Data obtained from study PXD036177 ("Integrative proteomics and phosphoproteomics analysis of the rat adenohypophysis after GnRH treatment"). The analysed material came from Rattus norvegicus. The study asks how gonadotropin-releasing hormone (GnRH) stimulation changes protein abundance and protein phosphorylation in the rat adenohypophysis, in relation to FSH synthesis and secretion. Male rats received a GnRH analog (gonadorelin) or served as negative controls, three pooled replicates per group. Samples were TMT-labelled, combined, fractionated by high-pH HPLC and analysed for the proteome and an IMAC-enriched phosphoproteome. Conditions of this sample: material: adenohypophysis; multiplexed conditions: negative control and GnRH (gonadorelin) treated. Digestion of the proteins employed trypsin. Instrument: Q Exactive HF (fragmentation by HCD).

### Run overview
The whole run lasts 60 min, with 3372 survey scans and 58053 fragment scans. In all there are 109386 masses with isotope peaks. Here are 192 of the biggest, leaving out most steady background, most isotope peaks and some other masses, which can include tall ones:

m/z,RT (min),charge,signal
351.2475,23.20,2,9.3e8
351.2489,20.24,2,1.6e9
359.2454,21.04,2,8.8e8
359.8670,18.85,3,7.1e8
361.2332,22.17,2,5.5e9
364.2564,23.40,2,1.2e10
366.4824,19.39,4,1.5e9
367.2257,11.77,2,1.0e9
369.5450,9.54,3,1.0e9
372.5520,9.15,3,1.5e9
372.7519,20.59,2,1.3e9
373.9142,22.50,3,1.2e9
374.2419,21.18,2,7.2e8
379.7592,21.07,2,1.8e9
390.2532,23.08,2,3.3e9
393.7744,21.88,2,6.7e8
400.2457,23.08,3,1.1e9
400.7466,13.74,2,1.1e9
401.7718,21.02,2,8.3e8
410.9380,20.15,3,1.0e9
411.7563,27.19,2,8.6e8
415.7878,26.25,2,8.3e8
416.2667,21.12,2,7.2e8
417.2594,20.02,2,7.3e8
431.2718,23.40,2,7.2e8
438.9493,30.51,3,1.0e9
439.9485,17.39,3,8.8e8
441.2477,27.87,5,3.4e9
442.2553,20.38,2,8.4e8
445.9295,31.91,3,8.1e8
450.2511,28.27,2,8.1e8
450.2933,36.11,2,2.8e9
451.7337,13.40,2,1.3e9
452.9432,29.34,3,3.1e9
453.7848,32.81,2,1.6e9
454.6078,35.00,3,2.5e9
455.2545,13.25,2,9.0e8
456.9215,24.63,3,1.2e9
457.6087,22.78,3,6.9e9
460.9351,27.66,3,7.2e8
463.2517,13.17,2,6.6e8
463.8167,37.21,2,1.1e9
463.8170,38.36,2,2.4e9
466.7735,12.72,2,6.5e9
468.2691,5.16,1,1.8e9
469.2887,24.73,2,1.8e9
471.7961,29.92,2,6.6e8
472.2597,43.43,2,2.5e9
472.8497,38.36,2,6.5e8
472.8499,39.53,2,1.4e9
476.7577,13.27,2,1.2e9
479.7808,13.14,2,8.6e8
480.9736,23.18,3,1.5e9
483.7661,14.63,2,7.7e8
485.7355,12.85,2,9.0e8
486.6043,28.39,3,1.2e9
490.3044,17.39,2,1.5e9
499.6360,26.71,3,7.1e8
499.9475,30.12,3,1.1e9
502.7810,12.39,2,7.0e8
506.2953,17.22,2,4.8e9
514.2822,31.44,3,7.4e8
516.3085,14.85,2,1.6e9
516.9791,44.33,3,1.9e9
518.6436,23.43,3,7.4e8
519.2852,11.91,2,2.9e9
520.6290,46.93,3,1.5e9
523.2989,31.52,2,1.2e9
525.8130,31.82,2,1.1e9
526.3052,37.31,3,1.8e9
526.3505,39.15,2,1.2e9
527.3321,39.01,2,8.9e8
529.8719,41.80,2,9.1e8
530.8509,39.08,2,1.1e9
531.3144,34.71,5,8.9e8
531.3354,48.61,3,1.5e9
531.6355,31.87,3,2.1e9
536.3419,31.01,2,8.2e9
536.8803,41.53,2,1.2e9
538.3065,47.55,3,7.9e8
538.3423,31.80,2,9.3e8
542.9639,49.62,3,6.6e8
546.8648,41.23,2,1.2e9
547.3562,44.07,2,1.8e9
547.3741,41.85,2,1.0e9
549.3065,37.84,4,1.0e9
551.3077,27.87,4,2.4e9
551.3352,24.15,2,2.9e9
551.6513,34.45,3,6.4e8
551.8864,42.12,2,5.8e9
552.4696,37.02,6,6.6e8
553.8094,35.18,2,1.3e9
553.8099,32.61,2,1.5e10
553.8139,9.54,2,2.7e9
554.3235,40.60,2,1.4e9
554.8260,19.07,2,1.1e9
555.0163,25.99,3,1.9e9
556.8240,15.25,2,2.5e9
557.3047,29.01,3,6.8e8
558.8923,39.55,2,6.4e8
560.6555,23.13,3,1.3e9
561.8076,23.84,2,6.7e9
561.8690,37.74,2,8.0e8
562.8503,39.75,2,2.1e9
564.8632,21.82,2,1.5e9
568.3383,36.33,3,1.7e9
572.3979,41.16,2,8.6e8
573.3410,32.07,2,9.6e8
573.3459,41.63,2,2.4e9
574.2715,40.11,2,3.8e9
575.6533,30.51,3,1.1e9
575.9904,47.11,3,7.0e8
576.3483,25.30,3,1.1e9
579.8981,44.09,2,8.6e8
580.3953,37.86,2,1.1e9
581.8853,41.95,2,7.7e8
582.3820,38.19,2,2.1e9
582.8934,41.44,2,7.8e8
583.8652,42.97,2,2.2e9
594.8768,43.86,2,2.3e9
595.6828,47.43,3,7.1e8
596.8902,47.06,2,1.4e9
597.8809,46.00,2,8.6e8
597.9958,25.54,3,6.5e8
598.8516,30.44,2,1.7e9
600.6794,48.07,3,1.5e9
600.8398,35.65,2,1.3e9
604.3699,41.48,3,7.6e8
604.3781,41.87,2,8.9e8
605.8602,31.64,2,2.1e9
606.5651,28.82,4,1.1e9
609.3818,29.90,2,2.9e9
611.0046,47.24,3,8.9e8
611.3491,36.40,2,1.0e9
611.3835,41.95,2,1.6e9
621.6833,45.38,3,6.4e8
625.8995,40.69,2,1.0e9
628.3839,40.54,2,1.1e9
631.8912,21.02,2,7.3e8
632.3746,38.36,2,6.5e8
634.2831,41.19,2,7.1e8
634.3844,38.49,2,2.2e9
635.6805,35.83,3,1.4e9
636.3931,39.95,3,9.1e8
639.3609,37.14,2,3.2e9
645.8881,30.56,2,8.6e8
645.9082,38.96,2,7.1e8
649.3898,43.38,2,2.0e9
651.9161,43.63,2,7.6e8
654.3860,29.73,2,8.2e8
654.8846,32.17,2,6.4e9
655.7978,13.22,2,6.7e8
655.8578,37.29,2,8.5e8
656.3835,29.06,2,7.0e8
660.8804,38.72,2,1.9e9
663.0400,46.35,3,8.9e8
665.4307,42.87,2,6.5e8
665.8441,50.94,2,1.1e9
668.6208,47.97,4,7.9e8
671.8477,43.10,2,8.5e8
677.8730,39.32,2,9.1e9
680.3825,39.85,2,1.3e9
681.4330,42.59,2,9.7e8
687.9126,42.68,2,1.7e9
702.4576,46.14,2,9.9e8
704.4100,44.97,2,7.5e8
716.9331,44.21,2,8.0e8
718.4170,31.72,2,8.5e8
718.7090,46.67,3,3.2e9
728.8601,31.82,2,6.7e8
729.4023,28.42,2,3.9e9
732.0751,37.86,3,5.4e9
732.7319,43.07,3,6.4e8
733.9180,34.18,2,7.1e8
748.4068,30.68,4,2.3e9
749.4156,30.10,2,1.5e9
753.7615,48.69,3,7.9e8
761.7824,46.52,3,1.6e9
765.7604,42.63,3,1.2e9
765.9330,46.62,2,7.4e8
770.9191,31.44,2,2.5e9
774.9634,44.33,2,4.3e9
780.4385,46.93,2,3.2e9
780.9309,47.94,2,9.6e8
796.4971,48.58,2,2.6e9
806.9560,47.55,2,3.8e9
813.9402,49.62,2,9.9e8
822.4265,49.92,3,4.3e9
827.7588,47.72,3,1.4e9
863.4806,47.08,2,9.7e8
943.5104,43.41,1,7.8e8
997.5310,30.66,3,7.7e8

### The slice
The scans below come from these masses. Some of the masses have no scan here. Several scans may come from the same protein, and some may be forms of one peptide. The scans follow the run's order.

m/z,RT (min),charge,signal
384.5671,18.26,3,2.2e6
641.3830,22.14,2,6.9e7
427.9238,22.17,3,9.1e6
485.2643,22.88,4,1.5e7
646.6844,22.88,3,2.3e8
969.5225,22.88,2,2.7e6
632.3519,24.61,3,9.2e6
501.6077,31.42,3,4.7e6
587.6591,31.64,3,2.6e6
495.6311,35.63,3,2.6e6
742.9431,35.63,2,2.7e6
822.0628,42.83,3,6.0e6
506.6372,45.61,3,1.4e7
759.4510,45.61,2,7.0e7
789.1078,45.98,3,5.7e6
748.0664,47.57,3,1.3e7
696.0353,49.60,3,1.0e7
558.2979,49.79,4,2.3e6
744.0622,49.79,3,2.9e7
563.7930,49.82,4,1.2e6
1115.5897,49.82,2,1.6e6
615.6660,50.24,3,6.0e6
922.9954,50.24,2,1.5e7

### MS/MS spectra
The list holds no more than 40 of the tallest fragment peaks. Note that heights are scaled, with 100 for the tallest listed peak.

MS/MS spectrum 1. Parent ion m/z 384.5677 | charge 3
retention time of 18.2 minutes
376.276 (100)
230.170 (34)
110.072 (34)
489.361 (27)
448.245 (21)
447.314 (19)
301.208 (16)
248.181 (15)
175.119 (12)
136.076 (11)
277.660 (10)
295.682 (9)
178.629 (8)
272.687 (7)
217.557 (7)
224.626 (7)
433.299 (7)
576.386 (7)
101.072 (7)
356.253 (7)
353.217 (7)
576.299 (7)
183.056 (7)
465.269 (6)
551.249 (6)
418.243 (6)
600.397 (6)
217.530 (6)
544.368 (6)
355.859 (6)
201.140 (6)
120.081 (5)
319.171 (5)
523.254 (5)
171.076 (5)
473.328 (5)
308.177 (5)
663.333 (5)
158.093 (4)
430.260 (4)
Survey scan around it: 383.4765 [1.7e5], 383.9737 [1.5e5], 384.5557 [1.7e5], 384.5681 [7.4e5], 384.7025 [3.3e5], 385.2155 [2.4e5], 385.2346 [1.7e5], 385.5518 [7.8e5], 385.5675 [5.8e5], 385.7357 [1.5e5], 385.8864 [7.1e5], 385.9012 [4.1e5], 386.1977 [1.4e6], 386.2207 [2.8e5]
What each peak is: 376.28 y1, 489.36 y2, 576.39 y3, 301.21 b1, 576.30 b4, 663.33 b5, 230.17 whole tag
ID: [TMT6plex]-AGMSSLK[TMT6plex]
Estimated confidence: very likely, 95%
Source protein: T-complex protein 1 subunit zeta (Cct6a, F7ELS2)

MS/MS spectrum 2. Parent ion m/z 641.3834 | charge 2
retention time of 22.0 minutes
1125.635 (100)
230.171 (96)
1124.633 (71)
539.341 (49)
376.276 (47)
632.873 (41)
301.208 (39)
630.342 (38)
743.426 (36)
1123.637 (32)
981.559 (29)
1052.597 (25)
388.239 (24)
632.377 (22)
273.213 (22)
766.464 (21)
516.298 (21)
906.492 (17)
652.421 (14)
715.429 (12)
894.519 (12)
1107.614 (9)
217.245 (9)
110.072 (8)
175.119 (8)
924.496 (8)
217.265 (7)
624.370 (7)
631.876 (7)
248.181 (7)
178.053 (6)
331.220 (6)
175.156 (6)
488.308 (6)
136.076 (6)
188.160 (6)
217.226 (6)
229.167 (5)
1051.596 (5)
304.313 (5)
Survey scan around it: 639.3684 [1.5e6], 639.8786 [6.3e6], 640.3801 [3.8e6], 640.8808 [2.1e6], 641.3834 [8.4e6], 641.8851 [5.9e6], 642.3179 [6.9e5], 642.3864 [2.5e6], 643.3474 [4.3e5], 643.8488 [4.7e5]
What each peak is: 376.28 y1, 539.34 y2, 652.42 y3, 766.46 y4, 894.52 y5, 981.56 y6, 301.21 b1, 388.24 b2, 516.30 b3, 630.34 b4, 743.43 b5, 906.49 b6, 273.21 a1, 488.31 a3, 715.43 a5, 632.38 precursor-18(2+), 632.87 precursor-17(2+), 136.08 imm. Y, 230.17 whole tag
ID: [TMT6plex]-ASQNIYK[TMT6plex]
Estimated confidence: near certain, 99%
Source protein: Ig-like domain-containing protein (A0ABK0M3W3)

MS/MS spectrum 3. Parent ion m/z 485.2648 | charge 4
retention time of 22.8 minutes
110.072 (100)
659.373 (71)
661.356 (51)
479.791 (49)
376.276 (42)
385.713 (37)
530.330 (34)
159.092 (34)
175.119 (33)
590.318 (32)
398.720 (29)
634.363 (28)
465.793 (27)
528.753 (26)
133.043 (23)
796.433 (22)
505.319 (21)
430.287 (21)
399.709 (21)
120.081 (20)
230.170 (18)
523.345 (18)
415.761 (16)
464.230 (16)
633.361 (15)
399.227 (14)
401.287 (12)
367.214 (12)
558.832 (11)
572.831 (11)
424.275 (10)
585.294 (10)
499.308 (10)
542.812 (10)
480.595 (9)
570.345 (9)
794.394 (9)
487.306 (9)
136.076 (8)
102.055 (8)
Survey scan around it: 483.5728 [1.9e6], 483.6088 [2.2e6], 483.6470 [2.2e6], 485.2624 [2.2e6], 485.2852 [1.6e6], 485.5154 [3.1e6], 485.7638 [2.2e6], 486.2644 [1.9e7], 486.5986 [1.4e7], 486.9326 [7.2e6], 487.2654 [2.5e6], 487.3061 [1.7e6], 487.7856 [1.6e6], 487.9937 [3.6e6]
What each peak is: 376.28 y1, 505.32 y2, 634.36 y3, 794.39 y4, 415.76 b3(2+), 479.79 b4(2+), 572.83 b5(2+), 487.31 y2-18, 102.06 imm. E, 133.04 imm. C(cam), 159.09 imm. W, 230.17 whole tag
ID: [TMT6plex]-K[TMT6plex]ENQWC[Carbamidomethyl]EEK[TMT6plex]
Estimated confidence: near certain, 99%
Source protein: S-phase kinase-associated protein 1 (Skp1, Q6PEC4)
Likely also present: [TMT6plex]-TVC[Carbamidomethyl]AHEELLR [z=3] - 175.12 y1, 401.29 y3, 430.29 b2, 530.33 y4, 590.32 b3, 659.37 y5, 661.36 b4, 796.43 y6

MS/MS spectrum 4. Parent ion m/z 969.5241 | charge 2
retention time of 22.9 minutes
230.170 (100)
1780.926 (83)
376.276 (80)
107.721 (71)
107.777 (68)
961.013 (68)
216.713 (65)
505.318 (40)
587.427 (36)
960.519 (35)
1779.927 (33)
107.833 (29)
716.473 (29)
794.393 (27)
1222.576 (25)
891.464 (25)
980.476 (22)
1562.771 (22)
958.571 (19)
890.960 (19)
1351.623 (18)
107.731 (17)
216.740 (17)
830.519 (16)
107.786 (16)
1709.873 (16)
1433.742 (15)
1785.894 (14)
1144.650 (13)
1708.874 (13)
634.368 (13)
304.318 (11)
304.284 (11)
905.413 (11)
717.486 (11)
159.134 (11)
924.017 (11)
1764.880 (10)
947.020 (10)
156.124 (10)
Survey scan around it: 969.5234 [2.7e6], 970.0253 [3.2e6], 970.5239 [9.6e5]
Same neutral mass as scan 3, in a different charge state and at about the same time. Recurring here: that scan's y1, y2, y3 and y4.
What each peak is: 376.28 y1, 505.32 y2, 634.37 y3, 794.39 y4, 980.48 y5, 1222.58 y7, 1351.62 y8, 587.43 b1, 716.47 b2, 830.52 b3, 958.57 b4, 1144.65 b5, 1433.74 b7, 1562.77 b8, 960.52 precursor-18(2+), 961.01 precursor-17(2+), 230.17 whole tag
ID: [TMT6plex]-K[TMT6plex]ENQWC[Carbamidomethyl]EEK[TMT6plex]
Estimated confidence: near certain, 99%
Source protein: S-phase kinase-associated protein 1 (Skp1, Q6PEC4)

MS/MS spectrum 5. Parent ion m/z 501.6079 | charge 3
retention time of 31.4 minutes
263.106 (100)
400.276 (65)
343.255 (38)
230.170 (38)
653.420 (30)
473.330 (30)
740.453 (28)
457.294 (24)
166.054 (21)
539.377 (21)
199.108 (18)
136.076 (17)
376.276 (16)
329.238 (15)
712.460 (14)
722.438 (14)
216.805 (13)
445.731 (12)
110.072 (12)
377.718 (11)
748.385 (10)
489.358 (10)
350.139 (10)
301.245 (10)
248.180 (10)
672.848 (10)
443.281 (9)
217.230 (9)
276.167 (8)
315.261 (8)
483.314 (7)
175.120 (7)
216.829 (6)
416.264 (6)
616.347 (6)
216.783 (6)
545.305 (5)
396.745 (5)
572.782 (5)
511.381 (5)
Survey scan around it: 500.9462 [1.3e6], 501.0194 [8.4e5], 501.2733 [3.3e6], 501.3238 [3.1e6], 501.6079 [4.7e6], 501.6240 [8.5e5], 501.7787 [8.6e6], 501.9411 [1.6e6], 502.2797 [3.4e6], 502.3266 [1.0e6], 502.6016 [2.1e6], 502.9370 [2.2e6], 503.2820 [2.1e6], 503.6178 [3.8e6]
What each peak is: no assignments
ID: none found

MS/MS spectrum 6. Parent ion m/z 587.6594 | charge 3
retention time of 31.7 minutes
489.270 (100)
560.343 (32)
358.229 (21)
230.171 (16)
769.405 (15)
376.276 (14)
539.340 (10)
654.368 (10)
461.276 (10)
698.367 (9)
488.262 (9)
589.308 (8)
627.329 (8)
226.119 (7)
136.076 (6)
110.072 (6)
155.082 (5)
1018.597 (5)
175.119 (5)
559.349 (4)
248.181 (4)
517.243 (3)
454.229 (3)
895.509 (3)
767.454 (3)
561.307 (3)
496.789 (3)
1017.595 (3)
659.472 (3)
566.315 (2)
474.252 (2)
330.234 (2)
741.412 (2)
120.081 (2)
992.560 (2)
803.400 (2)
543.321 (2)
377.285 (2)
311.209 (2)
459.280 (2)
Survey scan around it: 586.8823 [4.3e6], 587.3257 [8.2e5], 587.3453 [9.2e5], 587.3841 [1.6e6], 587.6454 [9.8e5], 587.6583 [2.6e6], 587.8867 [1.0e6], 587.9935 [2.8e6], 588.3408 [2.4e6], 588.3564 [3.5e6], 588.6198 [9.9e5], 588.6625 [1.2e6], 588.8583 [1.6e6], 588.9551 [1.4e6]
What each peak is: 376.28 y1, 539.34 y2, 654.37 y3, 767.45 y4, 895.51 y6, 992.56 y7, 496.79 y7(2+), 358.23 b1, 627.33 b4, 698.37 b5, 769.41 b6, 330.23 a1, 741.41 a6, 226.12 int(APG), 454.23 int(PGALD), 136.08 imm. Y, 230.17 whole tag
ID: [TMT6plex]-QGPDAAPGALDYK[TMT6plex]
Estimated confidence: near certain, 99%
Source protein: Alpha-actinin-4 (Actn4, Q9QXQ0)

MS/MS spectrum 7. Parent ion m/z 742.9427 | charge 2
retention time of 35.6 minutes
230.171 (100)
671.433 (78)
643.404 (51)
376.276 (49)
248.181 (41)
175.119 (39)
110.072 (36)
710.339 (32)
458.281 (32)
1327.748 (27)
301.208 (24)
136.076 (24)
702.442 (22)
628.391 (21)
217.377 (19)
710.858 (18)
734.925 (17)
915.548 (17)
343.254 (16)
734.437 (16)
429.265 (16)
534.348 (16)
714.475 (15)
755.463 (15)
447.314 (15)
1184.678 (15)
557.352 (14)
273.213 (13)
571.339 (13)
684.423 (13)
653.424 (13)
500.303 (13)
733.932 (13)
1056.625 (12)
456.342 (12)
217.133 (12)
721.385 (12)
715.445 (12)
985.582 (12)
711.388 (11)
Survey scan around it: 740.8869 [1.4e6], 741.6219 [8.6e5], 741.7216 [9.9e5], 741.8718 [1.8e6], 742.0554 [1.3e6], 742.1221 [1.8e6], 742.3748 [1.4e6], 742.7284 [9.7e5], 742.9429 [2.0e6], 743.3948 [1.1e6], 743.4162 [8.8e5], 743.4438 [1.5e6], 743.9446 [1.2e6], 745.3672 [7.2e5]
What each peak is: 175.12 y1, 985.58 y10, 1056.63 y11, 1184.68 y12, 301.21 b1, 429.27 b2, 500.30 b3, 571.34 b4, 684.42 b5, 755.46 b6, 273.21 a1, 733.93 precursor-18(2+), 734.44 precursor-17(2+), 230.17 whole tag
ID: [TMT6plex]-AQAALAVNISAAR
Estimated confidence: near certain, 99%
Source protein: T-complex protein 1 subunit zeta (Cct6a, F7ELS2)

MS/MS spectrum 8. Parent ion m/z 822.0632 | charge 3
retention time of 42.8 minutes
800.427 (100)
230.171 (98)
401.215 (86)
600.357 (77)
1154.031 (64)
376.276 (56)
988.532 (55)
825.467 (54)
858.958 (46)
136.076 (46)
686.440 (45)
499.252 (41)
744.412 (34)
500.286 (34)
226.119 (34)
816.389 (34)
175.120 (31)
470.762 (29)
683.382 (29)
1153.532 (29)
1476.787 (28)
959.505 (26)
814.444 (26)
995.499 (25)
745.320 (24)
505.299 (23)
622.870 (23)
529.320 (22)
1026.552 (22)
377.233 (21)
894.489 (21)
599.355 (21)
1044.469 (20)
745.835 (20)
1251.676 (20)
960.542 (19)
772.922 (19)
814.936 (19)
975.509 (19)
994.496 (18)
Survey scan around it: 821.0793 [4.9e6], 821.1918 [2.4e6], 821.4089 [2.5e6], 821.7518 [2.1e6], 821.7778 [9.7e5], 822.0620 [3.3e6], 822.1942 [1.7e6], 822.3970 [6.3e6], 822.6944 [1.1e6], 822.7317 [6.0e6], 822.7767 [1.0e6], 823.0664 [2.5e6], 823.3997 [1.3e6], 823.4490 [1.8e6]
What each peak is: 376.28 y1, 686.44 y4, 499.25 y6(2+), 1044.47 y15(2+), 377.23 b1, 505.30 b2, 994.50 b6, 816.39 precursor-17(3+), 230.17 whole tag
ID: [TMT6plex]-FQMTQEVVC[Carbamidomethyl]DEC[Carbamidomethyl]PNVK[TMT6plex] and a sodium ion in place of a proton (+21.982 Da), position not fixed by the fragments
Estimated confidence: toss-up, 40%
Source protein: DnaJ homolog subfamily B member 11 (Dnajb11, Q6TUG0), if the peptide is right

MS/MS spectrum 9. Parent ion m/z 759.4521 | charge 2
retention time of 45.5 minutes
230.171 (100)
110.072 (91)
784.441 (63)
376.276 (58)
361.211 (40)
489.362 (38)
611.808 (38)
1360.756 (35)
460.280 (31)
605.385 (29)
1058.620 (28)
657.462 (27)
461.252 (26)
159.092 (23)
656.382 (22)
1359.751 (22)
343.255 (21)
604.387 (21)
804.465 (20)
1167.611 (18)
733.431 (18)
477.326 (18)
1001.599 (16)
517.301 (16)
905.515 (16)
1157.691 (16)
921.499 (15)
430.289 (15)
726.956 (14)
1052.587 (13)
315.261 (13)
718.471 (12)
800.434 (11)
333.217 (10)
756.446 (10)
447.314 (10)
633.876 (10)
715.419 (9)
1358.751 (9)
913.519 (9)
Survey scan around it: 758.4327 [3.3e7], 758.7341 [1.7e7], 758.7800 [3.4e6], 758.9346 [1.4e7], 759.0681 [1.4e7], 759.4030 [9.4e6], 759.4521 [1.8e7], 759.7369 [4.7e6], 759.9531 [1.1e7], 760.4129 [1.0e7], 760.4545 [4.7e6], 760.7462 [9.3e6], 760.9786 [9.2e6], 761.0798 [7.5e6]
What each peak is: 376.28 y1, 477.33 y2, 605.39 y3, 718.47 y4, 1001.60 y6, 1058.62 y7, 1157.69 y8, 361.21 b1, 460.28 b2, 517.30 b3, 800.43 b5, 913.52 b6, 333.22 a1, 159.09 imm. W, 230.17 whole tag
ID: [TMT6plex]-MVGPWIQTK[TMT6plex]
Estimated confidence: near certain, 99%
Source protein: Alpha-actinin-4 (Actn4, Q9QXQ0)

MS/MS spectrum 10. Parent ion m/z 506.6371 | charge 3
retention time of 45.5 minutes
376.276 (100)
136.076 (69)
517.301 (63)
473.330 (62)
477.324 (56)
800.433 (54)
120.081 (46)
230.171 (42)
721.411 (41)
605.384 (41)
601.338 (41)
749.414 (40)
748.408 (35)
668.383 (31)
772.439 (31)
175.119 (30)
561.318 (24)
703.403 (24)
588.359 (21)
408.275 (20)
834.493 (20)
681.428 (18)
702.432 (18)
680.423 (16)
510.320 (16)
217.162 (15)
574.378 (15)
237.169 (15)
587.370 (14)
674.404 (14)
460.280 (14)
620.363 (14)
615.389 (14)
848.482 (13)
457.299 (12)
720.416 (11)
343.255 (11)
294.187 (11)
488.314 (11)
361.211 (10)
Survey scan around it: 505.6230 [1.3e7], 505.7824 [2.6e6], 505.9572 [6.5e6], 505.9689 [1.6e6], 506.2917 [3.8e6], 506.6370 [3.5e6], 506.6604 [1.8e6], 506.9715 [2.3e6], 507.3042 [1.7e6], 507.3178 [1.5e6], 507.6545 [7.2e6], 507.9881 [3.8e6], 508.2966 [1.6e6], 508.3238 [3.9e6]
Same neutral mass as scan 9, at another charge and at about the same time. Recurring here: scan 9's b1, b2, b3, b5, y1, y2 and y3.
What each peak is: 376.28 y1, 477.32 y2, 605.38 y3, 361.21 b1, 460.28 b2, 517.30 b3, 800.43 b5, 587.37 y3-18, 588.36 y3-17, 294.19 y3-18(2+), 772.44 a5, 230.17 whole tag
ID: [TMT6plex]-MVGPWIQTK[TMT6plex]
Estimated confidence: near certain, 99%
Source protein: Alpha-actinin-4 (Actn4, Q9QXQ0)

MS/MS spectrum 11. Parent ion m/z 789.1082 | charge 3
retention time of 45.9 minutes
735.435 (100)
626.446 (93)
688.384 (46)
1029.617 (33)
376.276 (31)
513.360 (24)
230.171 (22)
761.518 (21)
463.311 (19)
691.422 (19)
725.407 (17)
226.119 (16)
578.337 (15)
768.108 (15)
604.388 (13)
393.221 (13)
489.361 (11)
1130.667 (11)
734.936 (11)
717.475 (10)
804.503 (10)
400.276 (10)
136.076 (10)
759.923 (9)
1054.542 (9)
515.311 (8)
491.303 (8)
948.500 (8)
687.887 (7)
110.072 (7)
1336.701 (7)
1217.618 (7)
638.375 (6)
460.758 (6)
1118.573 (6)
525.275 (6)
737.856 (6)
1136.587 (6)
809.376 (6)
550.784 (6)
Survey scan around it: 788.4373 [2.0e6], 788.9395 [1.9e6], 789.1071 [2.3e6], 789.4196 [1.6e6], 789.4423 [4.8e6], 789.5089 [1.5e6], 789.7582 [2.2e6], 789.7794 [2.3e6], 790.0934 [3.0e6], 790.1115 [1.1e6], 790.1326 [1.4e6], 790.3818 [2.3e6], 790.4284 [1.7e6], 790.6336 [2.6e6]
What each peak is: 376.28 y1, 463.31 y2, 578.34 y3, 691.42 y4, 804.50 y5, 1029.62 y7, 515.31 y7(2+), 1130.67 y8, 688.38 b5, 948.50 b7, 1136.59 b9, 1336.70 b11, 1118.57 b9-18, 136.08 imm. Y, 230.17 whole tag
ID: [TMT6plex]-LSGSNPYTSVTPQIIN[Deamidated]SK[TMT6plex]
Estimated confidence: near certain, 99%
Source protein: Alpha-actinin-4 (Actn4, Q9QXQ0)

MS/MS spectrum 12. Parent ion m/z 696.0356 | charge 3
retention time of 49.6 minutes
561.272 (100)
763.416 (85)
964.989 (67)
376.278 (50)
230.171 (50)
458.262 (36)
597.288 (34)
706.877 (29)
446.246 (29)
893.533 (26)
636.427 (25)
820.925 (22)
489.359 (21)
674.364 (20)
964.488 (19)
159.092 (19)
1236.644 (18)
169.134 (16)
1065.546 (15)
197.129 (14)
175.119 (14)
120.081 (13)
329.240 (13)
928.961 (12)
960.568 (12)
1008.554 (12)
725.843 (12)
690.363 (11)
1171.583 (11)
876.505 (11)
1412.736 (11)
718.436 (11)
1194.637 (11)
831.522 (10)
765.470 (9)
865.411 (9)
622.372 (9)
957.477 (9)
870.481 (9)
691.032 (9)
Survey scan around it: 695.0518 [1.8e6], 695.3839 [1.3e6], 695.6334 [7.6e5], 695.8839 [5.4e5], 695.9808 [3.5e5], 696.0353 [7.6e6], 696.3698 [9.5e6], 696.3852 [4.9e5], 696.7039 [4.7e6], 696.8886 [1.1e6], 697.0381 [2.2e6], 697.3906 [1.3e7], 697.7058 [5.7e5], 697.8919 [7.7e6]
What each peak is: 376.28 y1, 489.36 y2, 636.43 y3, 765.47 y4, 893.53 y5, 1412.74 y9, 706.88 y9(2+), 763.42 y10(2+), 820.93 y11(2+), 446.25 b2, 561.27 b3, 674.36 b4, 870.48 b6, 876.51 y5-17, 690.36 precursor-17(3+), 169.13 int(PV-28), 197.13 int(PV), 120.08 imm. F, 159.09 imm. W, 230.17 whole tag
ID: [TMT6plex]-TDDIPVWDQEFLK[TMT6plex] with a sodium ion in place of a proton (+21.982 Da) (unlocalised)
Estimated confidence: very likely, 90%
Source protein: S-phase kinase-associated protein 1 (Skp1, Q6PEC4)

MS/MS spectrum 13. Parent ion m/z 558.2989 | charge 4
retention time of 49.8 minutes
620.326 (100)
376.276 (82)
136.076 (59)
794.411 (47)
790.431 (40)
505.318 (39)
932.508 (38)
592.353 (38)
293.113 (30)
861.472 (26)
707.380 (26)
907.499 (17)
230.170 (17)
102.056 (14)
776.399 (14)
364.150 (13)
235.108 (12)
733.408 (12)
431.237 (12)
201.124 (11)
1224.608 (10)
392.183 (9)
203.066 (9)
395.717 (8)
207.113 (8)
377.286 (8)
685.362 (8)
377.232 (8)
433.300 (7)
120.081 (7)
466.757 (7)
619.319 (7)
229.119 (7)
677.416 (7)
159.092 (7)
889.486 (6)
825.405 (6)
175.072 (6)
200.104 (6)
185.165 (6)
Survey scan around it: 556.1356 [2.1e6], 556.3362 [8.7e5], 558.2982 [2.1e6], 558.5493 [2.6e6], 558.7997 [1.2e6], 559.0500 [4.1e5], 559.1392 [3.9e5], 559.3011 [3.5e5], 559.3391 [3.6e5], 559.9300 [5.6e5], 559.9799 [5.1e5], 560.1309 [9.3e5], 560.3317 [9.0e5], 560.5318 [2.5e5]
What each peak is: 376.28 y1, 505.32 y2, 592.35 y3, 707.38 y4, 794.41 y5, 907.50 y6, 685.36 y10(2+), 620.33 b3, 733.41 b4, 790.43 b5, 861.47 b6, 932.51 b7, 1224.61 b9, 776.40 y5-18, 889.49 y6-18, 175.07 int(SD-28), 200.10 int(GAA), 201.12 int(LS), 203.07 int(SD), 207.11 int(AY-28), 229.12 int(DL), 235.11 int(AY), 293.11 int(YE), 364.15 int(AYE), 392.18 int(YEV), 102.06 imm. E, 120.08 imm. F, 136.08 imm. Y, 230.17 whole tag
ID: [TMT6plex]-FQDLGAAYEVLSDSEK[TMT6plex]
Estimated confidence: near certain, 99%
Source protein: DnaJ homolog subfamily B member 11 (Dnajb11, Q6TUG0)

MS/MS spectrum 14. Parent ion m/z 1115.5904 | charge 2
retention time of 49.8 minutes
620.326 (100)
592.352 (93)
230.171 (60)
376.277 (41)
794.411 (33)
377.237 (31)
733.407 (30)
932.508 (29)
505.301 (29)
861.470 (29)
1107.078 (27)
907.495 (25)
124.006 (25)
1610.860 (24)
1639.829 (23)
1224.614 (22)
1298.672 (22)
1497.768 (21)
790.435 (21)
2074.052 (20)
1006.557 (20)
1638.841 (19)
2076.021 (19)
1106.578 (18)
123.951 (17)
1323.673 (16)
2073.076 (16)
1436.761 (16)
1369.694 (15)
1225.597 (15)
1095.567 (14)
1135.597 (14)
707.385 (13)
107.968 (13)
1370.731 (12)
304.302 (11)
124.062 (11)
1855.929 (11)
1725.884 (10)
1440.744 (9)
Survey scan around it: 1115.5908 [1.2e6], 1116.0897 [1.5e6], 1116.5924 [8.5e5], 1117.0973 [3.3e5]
Same neutral mass as scan 13, at another charge and at about the same time. Recurring here: that scan's b6, b7, b9, y1, y3, y4, y5 and y6.
What each peak is: 376.28 y1, 592.35 y3, 707.39 y4, 794.41 y5, 907.50 y6, 1006.56 y7, 1135.60 y8, 1298.67 y9, 1369.69 y10, 1440.74 y11, 1497.77 y12, 1610.86 y13, 377.24 b1, 505.30 b2, 620.33 b3, 733.41 b4, 790.44 b5, 861.47 b6, 932.51 b7, 1095.57 b8, 1224.61 b9, 1323.67 b10, 1436.76 b11, 1638.84 b13, 1725.88 b14, 1106.58 precursor-18(2+), 1107.08 precursor-17(2+), 230.17 whole tag
ID: [TMT6plex]-FQDLGAAYEVLSDSEK[TMT6plex]
Estimated confidence: near certain, 99%
Source protein: DnaJ homolog subfamily B member 11 (Dnajb11, Q6TUG0)

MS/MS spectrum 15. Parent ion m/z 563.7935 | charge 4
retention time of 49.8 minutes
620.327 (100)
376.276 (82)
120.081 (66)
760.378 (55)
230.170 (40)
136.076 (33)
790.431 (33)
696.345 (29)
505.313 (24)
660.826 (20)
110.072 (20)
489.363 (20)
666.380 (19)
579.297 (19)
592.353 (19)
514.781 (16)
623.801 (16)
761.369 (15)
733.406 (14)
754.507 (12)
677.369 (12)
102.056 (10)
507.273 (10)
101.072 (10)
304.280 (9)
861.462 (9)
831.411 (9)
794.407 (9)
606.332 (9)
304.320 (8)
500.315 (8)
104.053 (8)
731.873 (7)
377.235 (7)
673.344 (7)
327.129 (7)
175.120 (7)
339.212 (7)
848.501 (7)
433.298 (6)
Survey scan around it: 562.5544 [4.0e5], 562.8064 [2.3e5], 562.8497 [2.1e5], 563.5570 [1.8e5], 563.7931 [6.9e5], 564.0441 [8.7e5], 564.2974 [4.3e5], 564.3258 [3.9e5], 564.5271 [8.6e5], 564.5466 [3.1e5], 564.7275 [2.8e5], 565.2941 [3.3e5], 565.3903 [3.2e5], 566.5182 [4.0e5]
Relative to scan 13, the neutral mass is about 21.98 Da heavier. Recurring here: scan 13's b3, b4, b5, b6, y1, y2, y3 and y5. Moved by the same mass, divided by the ion's charge: that scan's y10(2+) to 696.35.
What each peak is: 376.28 y1, 505.31 y2, 592.35 y3, 794.41 y5, 579.30 y8(2+), 660.83 y9(2+), 696.35 y10(2+), 731.87 y11(2+), 760.38 y12(2+), 377.24 b1, 620.33 b3, 733.41 b4, 790.43 b5, 861.46 b6, 101.07 imm. Q, 102.06 imm. E, 120.08 imm. F, 136.08 imm. Y, 230.17 whole tag
ID: [TMT6plex]-FQDLGAAYEVLSDSEK[TMT6plex] with a sodium ion in place of a proton (+21.982 Da) (unlocalised)
Estimated confidence: very likely, 90%
Source protein: DnaJ homolog subfamily B member 11 (Dnajb11, Q6TUG0)

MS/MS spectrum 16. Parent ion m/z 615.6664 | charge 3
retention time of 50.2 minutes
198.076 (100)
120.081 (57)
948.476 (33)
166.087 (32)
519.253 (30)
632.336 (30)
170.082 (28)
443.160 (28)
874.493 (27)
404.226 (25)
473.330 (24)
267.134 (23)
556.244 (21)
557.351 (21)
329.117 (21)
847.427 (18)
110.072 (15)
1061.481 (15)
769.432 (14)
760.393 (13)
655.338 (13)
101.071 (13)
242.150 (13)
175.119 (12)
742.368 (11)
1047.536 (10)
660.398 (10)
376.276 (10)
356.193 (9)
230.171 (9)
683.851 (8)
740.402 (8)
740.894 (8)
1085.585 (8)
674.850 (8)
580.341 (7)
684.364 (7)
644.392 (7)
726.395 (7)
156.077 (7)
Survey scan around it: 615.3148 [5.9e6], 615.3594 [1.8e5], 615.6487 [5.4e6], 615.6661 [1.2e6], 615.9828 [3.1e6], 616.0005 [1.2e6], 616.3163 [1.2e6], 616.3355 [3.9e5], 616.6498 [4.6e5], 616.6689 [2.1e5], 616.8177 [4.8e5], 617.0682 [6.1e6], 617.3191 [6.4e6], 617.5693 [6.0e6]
What each peak is: 166.09 y1, 267.13 y2, 760.39 y7, 660.40 b4, 874.49 b6, 1085.59 b8, 655.34 b10(2+), 683.85 b11(2+), 740.40 b12(2+), 674.85 b11-18(2+), 110.07 imm. H, 120.08 imm. F, 230.17 whole tag
ID: [TMT6plex]-IMSVVDPNHSGLVTF
Estimated confidence: near certain, 99%
Source protein: Alpha-actinin-4 (Actn4, Q9QXQ0)

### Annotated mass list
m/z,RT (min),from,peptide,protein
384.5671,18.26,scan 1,[TMT6plex]-AGMSSLK[TMT6plex],Cct6a
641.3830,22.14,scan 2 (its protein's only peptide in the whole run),[TMT6plex]-ASQNIYK[TMT6plex],Ig-like domain-containing protein (A0ABK0M3W3) (rests on one peptide)
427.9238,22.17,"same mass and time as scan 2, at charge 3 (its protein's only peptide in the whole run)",[TMT6plex]-ASQNIYK[TMT6plex],Ig-like domain-containing protein (A0ABK0M3W3) (rests on one peptide)
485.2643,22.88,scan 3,[TMT6plex]-K[TMT6plex]ENQWC[Carbamidomethyl]EEK[TMT6plex],Skp1
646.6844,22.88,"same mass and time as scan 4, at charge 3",[TMT6plex]-K[TMT6plex]ENQWC[Carbamidomethyl]EEK[TMT6plex],Skp1
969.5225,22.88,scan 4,[TMT6plex]-K[TMT6plex]ENQWC[Carbamidomethyl]EEK[TMT6plex],Skp1
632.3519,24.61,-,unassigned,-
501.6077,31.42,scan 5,unassigned,-
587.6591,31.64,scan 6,[TMT6plex]-QGPDAAPGALDYK[TMT6plex],Actn4
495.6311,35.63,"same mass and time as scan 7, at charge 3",[TMT6plex]-AQAALAVNISAAR,Cct6a
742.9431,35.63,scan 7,[TMT6plex]-AQAALAVNISAAR,Cct6a
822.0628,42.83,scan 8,[TMT6plex]-FQMTQEVVC[Carbamidomethyl]DEC[Carbamidomethyl]PNVK[TMT6plex] with a sodium ion in place of a proton (+21.982 Da); the site is not settled (only a guess),"Dnajb11, if the peptide is right"
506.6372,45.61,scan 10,[TMT6plex]-MVGPWIQTK[TMT6plex],Actn4
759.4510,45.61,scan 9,[TMT6plex]-MVGPWIQTK[TMT6plex],Actn4
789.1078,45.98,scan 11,[TMT6plex]-LSGSNPYTSVTPQIIN[Deamidated]SK[TMT6plex],Actn4
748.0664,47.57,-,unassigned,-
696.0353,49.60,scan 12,"[TMT6plex]-TDDIPVWDQEFLK[TMT6plex], carrying a sodium ion in place of a proton (+21.982 Da) at an undetermined site",Skp1
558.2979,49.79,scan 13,[TMT6plex]-FQDLGAAYEVLSDSEK[TMT6plex],Dnajb11
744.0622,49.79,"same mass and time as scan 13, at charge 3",[TMT6plex]-FQDLGAAYEVLSDSEK[TMT6plex],Dnajb11
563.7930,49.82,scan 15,"[TMT6plex]-FQDLGAAYEVLSDSEK[TMT6plex] and a sodium ion in place of a proton (+21.982 Da), position not fixed by the fragments",Dnajb11
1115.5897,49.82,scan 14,[TMT6plex]-FQDLGAAYEVLSDSEK[TMT6plex],Dnajb11
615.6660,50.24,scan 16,[TMT6plex]-IMSVVDPNHSGLVTF,Actn4
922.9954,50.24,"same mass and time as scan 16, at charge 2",[TMT6plex]-IMSVVDPNHSGLVTF,Actn4

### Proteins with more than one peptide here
- Scans 1 and 7: 2 peptides of T-complex protein 1 subunit zeta (Cct6a, F7ELS2). These scans cover residues 16-28 and 556-562 of its 563 residues.
- Scans 3, 4 and 12: 2 peptides of S-phase kinase-associated protein 1 (Skp1, Q6PEC4). These scans cover residues 82-94 and 155-163 of its 163 residues.
- Scans 6, 9, 10, 11 and 16: 4 peptides of Alpha-actinin-4 (Actn4, Q9QXQ0). These scans cover residues 605-622, 660-668, 814-828 and 887-899 of its 911 residues.